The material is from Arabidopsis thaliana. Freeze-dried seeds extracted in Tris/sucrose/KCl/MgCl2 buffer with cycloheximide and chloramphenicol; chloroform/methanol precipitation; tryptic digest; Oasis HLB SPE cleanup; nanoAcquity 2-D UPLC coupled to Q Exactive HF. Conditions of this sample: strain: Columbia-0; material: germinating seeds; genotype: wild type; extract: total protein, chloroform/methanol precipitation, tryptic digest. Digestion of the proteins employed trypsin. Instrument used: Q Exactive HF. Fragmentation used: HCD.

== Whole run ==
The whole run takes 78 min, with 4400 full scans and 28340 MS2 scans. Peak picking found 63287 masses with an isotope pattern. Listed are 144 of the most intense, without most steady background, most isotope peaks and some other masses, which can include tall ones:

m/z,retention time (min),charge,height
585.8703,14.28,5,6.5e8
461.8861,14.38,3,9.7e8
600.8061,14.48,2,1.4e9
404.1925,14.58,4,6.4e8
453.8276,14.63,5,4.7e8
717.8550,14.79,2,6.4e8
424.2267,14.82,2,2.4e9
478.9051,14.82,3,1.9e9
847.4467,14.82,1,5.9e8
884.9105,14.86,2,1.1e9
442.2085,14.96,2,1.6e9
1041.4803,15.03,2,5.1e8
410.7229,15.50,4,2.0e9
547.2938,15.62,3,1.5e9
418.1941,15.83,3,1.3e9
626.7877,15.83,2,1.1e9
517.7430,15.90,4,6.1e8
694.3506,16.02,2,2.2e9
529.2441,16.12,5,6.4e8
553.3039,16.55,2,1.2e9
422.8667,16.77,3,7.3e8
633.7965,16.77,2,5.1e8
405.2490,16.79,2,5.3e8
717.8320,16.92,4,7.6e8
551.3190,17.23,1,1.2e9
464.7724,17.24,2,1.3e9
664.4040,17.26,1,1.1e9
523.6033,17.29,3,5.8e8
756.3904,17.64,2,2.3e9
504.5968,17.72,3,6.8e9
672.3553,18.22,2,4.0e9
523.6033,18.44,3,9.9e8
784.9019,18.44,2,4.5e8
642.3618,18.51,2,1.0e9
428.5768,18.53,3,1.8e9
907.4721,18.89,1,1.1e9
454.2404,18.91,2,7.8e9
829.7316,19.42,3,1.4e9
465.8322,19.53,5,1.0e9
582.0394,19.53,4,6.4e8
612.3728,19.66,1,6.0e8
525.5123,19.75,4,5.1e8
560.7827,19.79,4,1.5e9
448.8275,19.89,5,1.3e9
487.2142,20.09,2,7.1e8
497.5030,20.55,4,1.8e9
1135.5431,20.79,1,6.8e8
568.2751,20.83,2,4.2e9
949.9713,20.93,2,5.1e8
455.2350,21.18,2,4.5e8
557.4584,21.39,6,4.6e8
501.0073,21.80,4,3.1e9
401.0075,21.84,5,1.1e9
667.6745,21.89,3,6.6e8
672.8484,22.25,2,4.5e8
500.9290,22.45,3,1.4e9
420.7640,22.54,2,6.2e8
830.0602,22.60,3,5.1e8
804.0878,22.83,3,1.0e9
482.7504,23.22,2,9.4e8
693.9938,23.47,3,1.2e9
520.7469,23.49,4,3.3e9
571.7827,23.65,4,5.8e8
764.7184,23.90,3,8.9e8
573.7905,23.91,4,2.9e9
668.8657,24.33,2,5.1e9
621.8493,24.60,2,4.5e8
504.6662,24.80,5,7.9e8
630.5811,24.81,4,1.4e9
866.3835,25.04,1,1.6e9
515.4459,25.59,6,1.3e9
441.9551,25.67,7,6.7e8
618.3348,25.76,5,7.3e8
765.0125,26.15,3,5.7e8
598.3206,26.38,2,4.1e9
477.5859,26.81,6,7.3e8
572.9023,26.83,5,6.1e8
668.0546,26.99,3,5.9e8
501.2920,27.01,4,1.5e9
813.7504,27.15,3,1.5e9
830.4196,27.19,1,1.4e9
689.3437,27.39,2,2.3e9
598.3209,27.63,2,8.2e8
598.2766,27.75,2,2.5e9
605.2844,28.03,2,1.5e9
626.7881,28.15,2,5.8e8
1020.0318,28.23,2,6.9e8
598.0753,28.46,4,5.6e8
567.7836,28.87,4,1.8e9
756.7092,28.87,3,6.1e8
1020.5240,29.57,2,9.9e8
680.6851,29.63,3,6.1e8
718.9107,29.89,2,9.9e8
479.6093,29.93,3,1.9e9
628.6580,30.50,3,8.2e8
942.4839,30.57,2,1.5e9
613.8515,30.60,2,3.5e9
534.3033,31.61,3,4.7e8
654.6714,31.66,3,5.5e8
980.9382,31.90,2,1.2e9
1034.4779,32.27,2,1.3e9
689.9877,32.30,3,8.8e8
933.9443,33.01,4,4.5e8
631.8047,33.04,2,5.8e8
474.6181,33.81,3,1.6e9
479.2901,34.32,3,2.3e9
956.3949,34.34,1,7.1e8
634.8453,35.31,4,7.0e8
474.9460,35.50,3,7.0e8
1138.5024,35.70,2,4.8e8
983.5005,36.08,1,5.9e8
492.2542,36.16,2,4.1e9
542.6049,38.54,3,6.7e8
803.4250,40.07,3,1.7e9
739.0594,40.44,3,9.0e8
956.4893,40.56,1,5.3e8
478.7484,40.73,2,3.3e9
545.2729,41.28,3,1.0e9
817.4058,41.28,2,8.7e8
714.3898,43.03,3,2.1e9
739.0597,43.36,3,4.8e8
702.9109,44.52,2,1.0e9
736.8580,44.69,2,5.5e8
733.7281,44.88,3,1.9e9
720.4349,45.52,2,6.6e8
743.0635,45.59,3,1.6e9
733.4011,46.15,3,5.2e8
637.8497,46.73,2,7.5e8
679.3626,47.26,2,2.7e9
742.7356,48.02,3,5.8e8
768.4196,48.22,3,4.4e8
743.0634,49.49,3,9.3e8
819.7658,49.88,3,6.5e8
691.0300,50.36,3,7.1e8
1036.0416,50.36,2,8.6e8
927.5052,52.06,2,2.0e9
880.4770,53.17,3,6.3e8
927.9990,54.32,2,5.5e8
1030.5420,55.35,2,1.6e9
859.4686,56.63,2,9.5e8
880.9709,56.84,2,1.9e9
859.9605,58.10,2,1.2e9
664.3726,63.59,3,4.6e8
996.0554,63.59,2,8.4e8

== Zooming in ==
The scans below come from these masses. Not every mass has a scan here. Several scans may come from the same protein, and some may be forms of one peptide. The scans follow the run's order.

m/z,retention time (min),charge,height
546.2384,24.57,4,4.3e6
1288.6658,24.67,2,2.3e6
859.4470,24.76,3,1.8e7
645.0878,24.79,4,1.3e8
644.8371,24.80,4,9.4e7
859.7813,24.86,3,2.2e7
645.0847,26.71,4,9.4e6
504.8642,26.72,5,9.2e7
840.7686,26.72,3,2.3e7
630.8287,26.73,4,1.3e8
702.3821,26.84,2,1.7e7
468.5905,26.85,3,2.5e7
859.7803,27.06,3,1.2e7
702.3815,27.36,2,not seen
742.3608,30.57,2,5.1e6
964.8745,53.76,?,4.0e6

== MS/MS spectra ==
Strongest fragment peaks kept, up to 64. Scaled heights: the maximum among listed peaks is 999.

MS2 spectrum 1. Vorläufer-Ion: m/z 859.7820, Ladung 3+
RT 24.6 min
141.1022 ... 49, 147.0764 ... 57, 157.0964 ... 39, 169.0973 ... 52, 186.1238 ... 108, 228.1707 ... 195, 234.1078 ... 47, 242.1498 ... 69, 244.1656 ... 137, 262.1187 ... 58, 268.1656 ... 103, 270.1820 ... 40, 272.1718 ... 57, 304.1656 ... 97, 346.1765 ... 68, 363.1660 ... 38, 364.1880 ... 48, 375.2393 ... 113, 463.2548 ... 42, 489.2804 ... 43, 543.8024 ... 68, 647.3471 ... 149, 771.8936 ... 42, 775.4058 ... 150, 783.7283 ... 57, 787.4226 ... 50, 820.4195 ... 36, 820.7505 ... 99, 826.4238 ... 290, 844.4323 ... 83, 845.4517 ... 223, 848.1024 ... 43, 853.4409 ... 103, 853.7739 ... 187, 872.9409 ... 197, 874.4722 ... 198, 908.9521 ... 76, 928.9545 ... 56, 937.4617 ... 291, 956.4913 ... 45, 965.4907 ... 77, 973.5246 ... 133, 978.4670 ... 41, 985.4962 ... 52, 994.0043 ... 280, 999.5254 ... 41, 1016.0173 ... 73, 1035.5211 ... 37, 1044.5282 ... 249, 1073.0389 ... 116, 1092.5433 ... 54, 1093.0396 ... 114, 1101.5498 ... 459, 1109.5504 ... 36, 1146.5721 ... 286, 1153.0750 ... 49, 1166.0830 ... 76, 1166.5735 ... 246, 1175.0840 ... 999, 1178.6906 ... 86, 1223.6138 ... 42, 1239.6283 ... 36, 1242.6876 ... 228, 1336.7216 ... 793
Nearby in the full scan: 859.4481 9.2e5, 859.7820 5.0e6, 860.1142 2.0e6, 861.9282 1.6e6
Peptide: VK[+58.0055]FNTLETTLTHSSGPASYGRPR
Estimated confidence: tentative
Explained peaks:
mz,ion
272.1718,y2
844.4323,y16++
908.9521,y17++
1016.0173,y19++
1073.0389,y20++
1146.5721,y21++
1239.6283,y22++
965.4907,b18++
268.1656,b2-H2O
853.7739,p-H2O+++

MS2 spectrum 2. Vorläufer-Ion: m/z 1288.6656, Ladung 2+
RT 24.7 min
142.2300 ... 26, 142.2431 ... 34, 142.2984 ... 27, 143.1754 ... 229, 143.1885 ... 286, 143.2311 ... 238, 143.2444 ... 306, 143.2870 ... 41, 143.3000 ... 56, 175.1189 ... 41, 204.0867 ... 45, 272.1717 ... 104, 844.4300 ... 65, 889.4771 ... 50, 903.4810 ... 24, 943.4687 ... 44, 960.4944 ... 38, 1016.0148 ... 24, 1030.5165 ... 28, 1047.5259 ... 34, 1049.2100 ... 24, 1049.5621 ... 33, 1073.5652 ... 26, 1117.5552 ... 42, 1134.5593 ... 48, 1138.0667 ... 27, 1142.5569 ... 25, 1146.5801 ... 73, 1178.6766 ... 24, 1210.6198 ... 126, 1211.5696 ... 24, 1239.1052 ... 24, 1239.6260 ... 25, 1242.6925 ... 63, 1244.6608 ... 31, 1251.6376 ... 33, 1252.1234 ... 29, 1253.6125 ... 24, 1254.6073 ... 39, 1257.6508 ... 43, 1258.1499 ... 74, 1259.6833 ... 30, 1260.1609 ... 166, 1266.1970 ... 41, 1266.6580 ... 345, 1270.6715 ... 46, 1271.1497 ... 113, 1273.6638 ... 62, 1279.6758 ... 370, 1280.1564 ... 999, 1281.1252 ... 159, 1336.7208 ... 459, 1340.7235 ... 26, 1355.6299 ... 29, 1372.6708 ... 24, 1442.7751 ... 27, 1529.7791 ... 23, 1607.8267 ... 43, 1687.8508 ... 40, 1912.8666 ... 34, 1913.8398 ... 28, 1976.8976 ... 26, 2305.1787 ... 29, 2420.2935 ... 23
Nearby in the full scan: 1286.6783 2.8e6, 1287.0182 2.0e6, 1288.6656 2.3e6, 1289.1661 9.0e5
Peptide: [+57.0215]-VKFNTLETTLTHSSGPASYGRPR
Estimated confidence: fairly confident
Explained peaks:
mz,ion
175.1189,y1
272.1717,y2
903.4810,y8
960.4944,y9
1047.5259,y10
1134.5593,y11
1372.6708,y13
1687.8508,y16
844.4300,y16++
1016.0148,y19++
1146.5801,y21++
1210.6198,y22++
889.4771,b7
1442.7751,b12
2305.1787,b21
943.4687,y9-NH3
1030.5165,y10-NH3
1253.6125,y12-H2O
1254.6073,y12-NH3
1138.0667,y21-NH3++
1073.5652,b9-H2O
1280.1564,p-NH3++

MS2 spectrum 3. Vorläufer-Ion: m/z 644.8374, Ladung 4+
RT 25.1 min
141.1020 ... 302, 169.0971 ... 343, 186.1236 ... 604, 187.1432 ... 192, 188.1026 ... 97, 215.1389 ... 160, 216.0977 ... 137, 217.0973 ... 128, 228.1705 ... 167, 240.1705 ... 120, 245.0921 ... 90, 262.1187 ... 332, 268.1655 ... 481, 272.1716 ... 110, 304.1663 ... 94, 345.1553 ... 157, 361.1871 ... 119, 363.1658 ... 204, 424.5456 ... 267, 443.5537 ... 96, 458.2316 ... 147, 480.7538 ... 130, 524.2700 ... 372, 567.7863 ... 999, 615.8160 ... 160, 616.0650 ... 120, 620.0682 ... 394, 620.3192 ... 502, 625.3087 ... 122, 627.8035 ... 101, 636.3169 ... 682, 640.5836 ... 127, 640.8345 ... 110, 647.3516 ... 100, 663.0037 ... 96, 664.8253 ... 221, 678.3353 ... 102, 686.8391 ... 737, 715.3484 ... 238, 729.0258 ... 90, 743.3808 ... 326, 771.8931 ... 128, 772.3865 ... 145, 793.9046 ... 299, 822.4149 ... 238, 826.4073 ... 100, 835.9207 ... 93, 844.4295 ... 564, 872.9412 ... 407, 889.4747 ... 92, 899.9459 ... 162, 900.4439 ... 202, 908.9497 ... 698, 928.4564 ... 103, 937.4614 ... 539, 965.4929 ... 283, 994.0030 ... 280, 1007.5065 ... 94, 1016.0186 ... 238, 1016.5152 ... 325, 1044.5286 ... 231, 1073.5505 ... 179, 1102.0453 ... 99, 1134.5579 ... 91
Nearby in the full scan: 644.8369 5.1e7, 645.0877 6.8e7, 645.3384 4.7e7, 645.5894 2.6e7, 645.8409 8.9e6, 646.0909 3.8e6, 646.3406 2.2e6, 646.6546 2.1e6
The same neutral mass and time as scan 2, whose b7, y2, y11, y16++ and y19++ are here too. So this is probably the same peptide, though this scan can't settle it alone.
Peptide: no reliable match

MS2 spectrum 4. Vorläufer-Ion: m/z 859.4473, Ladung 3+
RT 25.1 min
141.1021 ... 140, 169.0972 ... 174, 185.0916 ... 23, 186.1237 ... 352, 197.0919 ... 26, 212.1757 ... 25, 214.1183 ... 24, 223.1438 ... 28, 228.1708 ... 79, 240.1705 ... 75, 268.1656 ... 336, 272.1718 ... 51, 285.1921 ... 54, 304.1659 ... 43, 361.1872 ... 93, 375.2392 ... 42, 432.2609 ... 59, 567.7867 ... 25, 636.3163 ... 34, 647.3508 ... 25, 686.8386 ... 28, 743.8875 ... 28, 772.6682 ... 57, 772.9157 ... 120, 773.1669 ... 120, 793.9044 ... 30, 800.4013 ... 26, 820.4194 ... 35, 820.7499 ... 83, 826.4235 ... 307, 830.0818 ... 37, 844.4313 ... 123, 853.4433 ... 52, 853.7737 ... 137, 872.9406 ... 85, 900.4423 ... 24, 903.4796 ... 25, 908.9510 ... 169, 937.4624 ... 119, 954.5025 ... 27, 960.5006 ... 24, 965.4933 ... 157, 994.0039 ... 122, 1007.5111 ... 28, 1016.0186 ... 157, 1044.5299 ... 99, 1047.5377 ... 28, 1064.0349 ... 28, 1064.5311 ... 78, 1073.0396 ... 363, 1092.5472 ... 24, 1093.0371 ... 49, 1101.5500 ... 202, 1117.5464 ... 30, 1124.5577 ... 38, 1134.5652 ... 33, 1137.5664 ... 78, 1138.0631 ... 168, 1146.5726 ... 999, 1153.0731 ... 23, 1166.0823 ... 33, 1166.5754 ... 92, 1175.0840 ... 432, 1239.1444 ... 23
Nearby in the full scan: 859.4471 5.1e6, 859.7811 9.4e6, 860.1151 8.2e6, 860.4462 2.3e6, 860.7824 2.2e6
The same neutral mass as scan 2, at another charge and at about the same time. A modification may sit on another residue here, which would move the fragments between the two sites. Shared peaks include that scan's y2, y8, y9, y10, y11, y16++, y19++ and y21++.
Peptide: VK[+57.0215]FNTLETTLTHSSGPASYGRPR
Estimated confidence: leaning
Not ruled out: [+57.0215]-VKFNTLETTLTHSSGPASYGRPR, doubtful
Explained peaks under the best match:
mz,ion
272.1718,y2
903.4796,y8
960.5006,y9
1047.5377,y10
1134.5652,y11
567.7867,y11++
636.3163,y12++
686.8386,y13++
793.9044,y15++
844.4313,y16++
908.9510,y17++
965.4933,y18++
1016.0186,y19++
1073.0396,y20++
1146.5726,y21++
826.4235,y22+++
285.1921,b2
432.2609,b3
647.3508,b5
1153.0731,b21++
1117.5464,y11-NH3
900.4423,y17-NH3++
1007.5111,y19-NH3++
1064.0349,y20-H2O++
1064.5311,y20-NH3++
1137.5664,y21-H2O++
1138.0631,y21-NH3++
268.1656,b2-NH3
800.4013,b14-NH3++
853.4433,p-H2O+++
853.7737,p-NH3+++
141.1021,internal PA-CO
169.0972,internal PA

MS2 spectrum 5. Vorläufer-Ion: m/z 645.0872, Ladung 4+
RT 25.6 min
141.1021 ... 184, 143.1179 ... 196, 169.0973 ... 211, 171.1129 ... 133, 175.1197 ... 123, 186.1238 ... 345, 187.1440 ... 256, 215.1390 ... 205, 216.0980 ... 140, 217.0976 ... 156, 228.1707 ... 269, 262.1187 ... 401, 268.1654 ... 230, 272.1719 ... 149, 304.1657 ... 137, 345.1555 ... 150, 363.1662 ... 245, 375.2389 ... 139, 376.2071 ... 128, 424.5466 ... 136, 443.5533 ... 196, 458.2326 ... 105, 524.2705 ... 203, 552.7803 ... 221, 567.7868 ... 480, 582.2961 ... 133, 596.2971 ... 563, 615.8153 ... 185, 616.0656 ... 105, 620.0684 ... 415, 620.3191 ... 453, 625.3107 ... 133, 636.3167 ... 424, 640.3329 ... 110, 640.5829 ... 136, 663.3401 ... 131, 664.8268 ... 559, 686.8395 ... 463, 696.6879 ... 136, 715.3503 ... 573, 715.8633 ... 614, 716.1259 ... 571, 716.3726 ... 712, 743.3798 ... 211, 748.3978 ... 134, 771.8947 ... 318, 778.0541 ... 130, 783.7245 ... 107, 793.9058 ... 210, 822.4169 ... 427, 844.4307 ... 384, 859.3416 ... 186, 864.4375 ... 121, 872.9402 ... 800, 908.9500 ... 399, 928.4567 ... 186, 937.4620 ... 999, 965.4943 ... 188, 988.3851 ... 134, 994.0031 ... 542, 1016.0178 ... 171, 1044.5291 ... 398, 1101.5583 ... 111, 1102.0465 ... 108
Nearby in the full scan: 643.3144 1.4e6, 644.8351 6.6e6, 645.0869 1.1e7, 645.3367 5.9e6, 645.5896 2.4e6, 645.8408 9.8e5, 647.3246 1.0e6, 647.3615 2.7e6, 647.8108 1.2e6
Peptide: unassigned

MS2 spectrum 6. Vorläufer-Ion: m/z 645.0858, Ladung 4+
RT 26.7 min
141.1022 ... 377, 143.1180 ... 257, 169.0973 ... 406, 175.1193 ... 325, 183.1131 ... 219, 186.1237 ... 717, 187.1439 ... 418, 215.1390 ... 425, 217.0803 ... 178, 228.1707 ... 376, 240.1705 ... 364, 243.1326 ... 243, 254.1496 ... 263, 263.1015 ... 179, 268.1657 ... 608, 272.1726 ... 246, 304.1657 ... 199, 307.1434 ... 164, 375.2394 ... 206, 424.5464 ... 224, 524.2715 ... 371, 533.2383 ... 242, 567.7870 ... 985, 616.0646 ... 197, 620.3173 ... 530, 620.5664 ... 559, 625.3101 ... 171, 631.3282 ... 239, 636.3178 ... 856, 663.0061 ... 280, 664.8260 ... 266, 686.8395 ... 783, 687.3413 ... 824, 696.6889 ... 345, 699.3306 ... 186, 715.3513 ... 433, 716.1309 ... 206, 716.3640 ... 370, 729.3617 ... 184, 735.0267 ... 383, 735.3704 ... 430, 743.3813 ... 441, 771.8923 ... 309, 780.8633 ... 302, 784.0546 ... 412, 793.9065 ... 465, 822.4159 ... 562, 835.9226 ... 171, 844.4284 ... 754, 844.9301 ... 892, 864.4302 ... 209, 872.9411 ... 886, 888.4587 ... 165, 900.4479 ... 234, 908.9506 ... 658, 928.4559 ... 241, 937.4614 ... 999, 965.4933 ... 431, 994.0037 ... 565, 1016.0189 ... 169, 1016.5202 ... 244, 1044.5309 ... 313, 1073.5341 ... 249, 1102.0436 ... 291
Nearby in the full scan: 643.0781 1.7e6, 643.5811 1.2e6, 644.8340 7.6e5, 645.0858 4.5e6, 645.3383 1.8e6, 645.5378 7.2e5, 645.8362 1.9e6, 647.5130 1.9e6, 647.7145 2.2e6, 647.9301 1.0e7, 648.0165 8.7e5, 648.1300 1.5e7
Peptide: no reliable match

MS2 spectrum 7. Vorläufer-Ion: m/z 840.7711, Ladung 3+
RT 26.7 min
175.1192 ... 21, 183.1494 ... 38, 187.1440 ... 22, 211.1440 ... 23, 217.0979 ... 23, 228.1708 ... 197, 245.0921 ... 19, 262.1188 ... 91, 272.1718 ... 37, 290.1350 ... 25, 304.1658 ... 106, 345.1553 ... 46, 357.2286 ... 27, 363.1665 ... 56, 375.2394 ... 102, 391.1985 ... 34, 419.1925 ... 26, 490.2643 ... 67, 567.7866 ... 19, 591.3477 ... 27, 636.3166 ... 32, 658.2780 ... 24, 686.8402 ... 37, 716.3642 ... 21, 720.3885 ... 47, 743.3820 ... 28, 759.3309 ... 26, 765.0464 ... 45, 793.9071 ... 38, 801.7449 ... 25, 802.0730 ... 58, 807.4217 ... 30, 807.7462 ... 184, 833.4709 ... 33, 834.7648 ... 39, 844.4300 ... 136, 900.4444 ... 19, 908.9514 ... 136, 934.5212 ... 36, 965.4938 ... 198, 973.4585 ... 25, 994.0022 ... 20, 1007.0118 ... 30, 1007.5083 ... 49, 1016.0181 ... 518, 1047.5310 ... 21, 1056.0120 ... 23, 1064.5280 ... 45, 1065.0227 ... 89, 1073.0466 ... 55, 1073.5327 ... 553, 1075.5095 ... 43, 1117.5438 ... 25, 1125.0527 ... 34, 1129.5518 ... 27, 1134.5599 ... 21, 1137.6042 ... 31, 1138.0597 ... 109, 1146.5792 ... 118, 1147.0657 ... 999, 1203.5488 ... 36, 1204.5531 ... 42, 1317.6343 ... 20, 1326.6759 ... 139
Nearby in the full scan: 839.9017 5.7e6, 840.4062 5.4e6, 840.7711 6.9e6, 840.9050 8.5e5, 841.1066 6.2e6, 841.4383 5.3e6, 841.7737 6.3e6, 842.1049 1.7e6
Against scan 2, this peptide measures about 56.03 Da lighter. The peaks in common include that scan's y1, y2, y10, y11, y16++ and y19++.
Peptide: VKFN[+0.9840]TLETTLTHSSGPASYGRPR
Estimated confidence: confident
Explained peaks:
mz,ion
175.1192,y1
272.1718,y2
1047.5310,y10
1134.5599,y11
567.7866,y11++
636.3166,y12++
686.8402,y13++
743.3820,y14++
793.9071,y15++
844.4300,y16++
908.9514,y17++
965.4938,y18++
1016.0181,y19++
1073.5327,y20++
1147.0657,y21++
765.0464,y21+++
807.7462,y22+++
228.1708,b2
375.2394,b3
490.2643,b4
1117.5438,y11-NH3
900.4444,y17-NH3++
1007.0118,y19-H2O++
1007.5083,y19-NH3++
1064.5280,y20-H2O++
1065.0227,y20-NH3++
1138.0597,y21-H2O++
211.1440,b2-NH3
357.2286,b3-H2O
834.7648,p-H2O+++
391.1985,internal KFN[+0.9840]
419.1925,internal PASY

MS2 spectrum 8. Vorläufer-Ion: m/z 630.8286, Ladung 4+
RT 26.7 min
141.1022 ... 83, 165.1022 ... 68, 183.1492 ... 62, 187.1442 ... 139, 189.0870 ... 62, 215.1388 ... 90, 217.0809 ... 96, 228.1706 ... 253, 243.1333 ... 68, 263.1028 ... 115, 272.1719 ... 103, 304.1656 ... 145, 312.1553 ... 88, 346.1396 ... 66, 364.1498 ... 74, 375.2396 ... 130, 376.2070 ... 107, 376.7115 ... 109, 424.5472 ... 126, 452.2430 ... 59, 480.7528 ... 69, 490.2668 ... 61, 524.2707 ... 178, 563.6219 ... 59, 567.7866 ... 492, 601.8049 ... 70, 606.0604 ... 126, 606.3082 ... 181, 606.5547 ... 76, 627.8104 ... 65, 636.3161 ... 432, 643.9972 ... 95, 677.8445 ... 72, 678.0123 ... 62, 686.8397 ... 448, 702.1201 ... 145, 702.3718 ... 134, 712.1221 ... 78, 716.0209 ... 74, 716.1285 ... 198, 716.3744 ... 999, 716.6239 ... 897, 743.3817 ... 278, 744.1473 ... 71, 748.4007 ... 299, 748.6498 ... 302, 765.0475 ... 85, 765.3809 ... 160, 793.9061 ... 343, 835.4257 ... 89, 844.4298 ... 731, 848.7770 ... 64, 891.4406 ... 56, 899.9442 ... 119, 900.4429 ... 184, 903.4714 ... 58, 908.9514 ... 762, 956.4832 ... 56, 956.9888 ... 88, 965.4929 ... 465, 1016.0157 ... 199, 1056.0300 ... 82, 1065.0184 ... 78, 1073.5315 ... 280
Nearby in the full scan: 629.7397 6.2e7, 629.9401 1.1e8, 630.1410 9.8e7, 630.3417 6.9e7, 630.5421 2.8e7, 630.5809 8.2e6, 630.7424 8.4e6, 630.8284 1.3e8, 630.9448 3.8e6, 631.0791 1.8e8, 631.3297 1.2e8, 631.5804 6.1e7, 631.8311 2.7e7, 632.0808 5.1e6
The same neutral mass as scan 7, at another charge and at about the same time. Shared peaks include that scan's y14++, y15++, y16++, y17++, y18++, y19++, y20++ and y21+++.
Peptide: VKFN[+0.9840]TLETTLTHSSGPASYGRPR
Estimated confidence: confident
Explained peaks:
mz,ion
272.1719,y2
452.2430,y8++
480.7528,y9++
524.2707,y10++
567.7866,y11++
636.3161,y12++
424.5472,y12+++
686.8397,y13++
743.3817,y14++
793.9061,y15++
844.4298,y16++
908.9514,y17++
606.3082,y17+++
965.4929,y18++
643.9972,y18+++
1016.0157,y19++
1073.5315,y20++
716.0209,y20+++
765.0475,y21+++
606.0604,y22++++
228.1706,b2
375.2396,b3
490.2668,b4
835.4257,y16-H2O++
899.9442,y17-H2O++
900.4429,y17-NH3++
956.4832,y18-H2O++
956.9888,y18-NH3++
1065.0184,y20-NH3++
187.1442,internal TL-CO
189.0870,internal N[+0.9840]T-CO
215.1388,internal TL
217.0809,internal N[+0.9840]T
243.1333,internal LE
263.1028,internal FN[+0.9840]
346.1396,internal FN[+0.9840]T-H2O
364.1498,internal FN[+0.9840]T
765.3809,y21+++ isotope

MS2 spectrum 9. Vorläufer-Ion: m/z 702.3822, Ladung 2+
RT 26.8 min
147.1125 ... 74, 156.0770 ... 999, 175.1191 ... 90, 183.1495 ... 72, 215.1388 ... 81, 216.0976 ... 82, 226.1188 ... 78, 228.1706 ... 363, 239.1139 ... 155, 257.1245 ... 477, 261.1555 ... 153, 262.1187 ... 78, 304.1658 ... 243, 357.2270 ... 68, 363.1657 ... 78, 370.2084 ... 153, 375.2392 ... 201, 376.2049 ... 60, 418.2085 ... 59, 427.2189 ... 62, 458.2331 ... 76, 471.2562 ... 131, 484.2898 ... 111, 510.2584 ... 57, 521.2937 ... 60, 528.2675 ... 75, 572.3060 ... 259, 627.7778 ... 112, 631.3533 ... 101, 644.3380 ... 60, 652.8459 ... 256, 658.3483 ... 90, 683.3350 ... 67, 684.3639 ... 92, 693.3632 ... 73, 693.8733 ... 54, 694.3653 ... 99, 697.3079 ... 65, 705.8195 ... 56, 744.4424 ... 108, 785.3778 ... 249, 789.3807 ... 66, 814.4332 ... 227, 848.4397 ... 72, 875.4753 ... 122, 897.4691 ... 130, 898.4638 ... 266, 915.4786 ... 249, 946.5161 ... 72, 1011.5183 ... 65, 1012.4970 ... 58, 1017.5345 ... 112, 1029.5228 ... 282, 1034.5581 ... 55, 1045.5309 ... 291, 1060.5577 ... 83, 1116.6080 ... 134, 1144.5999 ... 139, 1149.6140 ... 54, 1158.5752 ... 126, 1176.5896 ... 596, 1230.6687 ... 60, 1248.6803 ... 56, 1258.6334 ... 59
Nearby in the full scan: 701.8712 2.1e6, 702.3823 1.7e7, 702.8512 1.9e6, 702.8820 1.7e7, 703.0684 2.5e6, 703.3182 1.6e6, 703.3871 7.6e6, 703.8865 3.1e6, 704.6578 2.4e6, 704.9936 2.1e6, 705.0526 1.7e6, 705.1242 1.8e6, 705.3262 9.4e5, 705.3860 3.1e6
Peptide: VKFNTLETTLTH
Estimated confidence: confident
Explained peaks:
mz,ion
156.0770,y1
257.1245,y2
370.2084,y3
471.2562,y4
572.3060,y5
814.4332,y7
915.4786,y8
1029.5228,y9
1176.5896,y10
652.8459,y11++
228.1706,b2
375.2392,b3
1034.5581,b9
1248.6803,b11
239.1139,y2-H2O
683.3350,y6-H2O
897.4691,y8-H2O
1011.5183,y9-H2O
1012.4970,y9-NH3
1158.5752,y10-H2O
644.3380,y11-NH3++
357.2270,b3-H2O
1017.5345,b9-NH3
1230.6687,b11-H2O
693.8733,p-NH3++
215.1388,internal TL
216.0976,internal NT
262.1187,internal FN
363.1657,internal FNT

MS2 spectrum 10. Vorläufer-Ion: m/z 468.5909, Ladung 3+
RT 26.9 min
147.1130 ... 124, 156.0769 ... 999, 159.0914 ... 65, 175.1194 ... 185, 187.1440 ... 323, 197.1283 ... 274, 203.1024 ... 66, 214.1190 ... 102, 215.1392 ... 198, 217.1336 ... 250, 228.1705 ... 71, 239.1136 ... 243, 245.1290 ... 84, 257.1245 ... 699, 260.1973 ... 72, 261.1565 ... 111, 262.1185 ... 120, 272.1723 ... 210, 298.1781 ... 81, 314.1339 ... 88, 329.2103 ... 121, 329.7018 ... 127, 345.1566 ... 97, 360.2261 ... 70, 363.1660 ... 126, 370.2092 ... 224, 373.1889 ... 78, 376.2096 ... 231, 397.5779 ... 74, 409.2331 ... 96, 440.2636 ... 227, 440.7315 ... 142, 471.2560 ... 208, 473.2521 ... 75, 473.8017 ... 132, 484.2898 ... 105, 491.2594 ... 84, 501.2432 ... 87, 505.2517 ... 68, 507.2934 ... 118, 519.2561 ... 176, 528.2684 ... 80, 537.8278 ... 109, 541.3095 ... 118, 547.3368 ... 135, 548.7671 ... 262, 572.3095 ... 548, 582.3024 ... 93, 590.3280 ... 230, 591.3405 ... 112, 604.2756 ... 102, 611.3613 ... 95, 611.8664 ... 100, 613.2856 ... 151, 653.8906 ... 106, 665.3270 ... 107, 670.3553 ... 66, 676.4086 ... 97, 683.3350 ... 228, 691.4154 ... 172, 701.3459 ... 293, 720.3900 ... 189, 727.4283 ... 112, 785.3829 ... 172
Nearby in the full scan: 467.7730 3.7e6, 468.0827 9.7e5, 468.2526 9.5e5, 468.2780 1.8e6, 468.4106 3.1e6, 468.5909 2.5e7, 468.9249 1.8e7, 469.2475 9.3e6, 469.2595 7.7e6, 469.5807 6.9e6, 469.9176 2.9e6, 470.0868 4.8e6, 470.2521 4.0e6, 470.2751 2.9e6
The same neutral mass as scan 9, at another charge and at about the same time. Recurring here: that scan's b2, y1, y2, y3, y4 and y5.
Peptide: VKFNTLETTLTH
Estimated confidence: confident
Explained peaks:
mz,ion
156.0769,y1
257.1245,y2
370.2092,y3
471.2560,y4
572.3095,y5
701.3459,y6
228.1705,b2
590.3280,b5
239.1136,y2-H2O
683.3350,y6-H2O
345.1566,internal FNT-H2O
363.1660,internal FNT
491.2594,internal KFNT

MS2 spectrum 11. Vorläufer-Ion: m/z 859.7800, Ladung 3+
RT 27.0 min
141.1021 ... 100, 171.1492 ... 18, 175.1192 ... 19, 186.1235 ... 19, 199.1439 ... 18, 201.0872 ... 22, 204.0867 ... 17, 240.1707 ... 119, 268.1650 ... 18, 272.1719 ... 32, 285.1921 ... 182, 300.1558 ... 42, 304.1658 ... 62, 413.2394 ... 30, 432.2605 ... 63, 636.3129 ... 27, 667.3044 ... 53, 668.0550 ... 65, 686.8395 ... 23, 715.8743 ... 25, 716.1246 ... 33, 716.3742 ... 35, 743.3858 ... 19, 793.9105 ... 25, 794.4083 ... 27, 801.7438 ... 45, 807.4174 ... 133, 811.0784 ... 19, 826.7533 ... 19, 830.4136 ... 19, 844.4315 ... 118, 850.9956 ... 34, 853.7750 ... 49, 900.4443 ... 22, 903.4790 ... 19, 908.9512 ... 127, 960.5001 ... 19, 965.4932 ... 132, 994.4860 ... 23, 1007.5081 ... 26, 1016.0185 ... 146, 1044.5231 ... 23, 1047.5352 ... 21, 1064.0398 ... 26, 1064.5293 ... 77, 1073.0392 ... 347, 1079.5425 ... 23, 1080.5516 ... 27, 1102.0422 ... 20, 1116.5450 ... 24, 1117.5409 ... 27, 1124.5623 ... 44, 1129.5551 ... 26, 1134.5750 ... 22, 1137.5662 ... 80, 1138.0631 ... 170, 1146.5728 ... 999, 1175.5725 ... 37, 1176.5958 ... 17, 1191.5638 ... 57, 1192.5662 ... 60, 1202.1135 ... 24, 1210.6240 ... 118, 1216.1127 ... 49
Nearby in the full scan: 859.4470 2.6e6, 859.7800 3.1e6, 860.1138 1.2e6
Against scan 2, the neutral mass is about 1.00 Da heavier. Shared peaks include that scan's y2, y8, y9, y10, y11, y16++, y19++ and y21++.
Peptide: VK[+58.0055]FNTLETTLTHSSGPASYGRPR
Estimated confidence: leaning
Explained peaks:
mz,ion
175.1192,y1
272.1719,y2
903.4790,y8
960.5001,y9
1047.5352,y10
1134.5750,y11
636.3129,y12++
686.8395,y13++
743.3858,y14++
793.9105,y15++
844.4315,y16++
908.9512,y17++
1016.0185,y19++
1073.0392,y20++
1146.5728,y21++
826.7533,y22+++
965.4932,b18++
1202.1135,b22++
1116.5450,y11-H2O
1117.5409,y11-NH3
900.4443,y17-NH3++
1007.5081,y19-NH3++
1064.0398,y20-H2O++
1064.5293,y20-NH3++
1137.5662,y21-H2O++
1138.0631,y21-NH3++
268.1650,b2-H2O
853.7750,p-H2O+++
794.4083,y15++ isotope

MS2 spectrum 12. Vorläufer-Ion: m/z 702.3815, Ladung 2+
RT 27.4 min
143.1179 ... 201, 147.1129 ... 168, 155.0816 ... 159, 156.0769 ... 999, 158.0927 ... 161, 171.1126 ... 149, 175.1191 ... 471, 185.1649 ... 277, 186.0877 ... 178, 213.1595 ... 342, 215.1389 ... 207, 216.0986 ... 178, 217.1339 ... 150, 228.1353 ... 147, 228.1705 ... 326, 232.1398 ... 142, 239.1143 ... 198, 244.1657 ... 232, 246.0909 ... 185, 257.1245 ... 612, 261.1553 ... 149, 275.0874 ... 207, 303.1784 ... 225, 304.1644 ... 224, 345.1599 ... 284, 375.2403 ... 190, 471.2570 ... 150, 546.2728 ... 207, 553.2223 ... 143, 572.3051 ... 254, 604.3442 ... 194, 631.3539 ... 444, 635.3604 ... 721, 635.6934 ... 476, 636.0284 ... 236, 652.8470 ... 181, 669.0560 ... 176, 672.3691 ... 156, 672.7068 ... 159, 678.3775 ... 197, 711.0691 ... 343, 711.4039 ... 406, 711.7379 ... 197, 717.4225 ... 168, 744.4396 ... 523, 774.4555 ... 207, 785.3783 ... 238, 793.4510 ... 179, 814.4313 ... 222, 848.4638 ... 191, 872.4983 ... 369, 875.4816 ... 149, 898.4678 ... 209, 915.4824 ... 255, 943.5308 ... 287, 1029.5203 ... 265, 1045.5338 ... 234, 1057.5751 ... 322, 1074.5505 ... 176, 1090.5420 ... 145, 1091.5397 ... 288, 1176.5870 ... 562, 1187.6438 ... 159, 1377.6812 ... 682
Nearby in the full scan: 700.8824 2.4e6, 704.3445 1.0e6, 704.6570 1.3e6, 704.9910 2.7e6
Same precursor as scan 9. Shared peaks include scan 9's y2, y4, y5, y7, y8, y9, y10 and y11++.
Peptide: VKFNTLETTLTH
Estimated confidence: confident
Explained peaks:
mz,ion
156.0769,y1
257.1245,y2
471.2570,y4
572.3051,y5
814.4313,y7
915.4824,y8
1029.5203,y9
1176.5870,y10
652.8470,y11++
228.1705,b2
375.2403,b3
239.1143,y2-H2O

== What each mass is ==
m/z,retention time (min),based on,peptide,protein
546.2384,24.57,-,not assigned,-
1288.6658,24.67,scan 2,[+57.0215]-VKFNTLETTLTHSSGPASYGRPR,CRA1
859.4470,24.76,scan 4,VK[+57.0215]FNTLETTLTHSSGPASYGRPR (uncertain),"CRA1, if the peptide is right"
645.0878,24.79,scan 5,not assigned,-
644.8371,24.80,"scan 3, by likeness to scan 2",[+57.0215]-VKFNTLETTLTHSSGPASYGRPR,CRA1
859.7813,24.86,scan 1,VK[+58.0055]FNTLETTLTHSSGPASYGRPR (only a guess),"CRA1, if the peptide is right"
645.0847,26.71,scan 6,not assigned,-
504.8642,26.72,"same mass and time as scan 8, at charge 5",VKFN[+0.9840]TLETTLTHSSGPASYGRPR,CRA1
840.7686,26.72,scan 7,VKFN[+0.9840]TLETTLTHSSGPASYGRPR,CRA1
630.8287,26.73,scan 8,VKFN[+0.9840]TLETTLTHSSGPASYGRPR,CRA1
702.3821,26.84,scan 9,VKFNTLETTLTH,CRA1
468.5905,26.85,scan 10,VKFNTLETTLTH,CRA1
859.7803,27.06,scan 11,VK[+58.0055]FNTLETTLTHSSGPASYGRPR (uncertain),"CRA1, if the peptide is right"
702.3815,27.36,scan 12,VKFNTLETTLTH,CRA1
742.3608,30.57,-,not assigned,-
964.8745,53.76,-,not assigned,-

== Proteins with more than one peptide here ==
- Scans 2, 7, 8, 9, 10 and 12: 2 peptides of 12S seed storage protein CRA1 (CRA1, P15455). These scans cover residues 446-468 of its 472 residues. Scans 1, 4 and 11 may belong here too.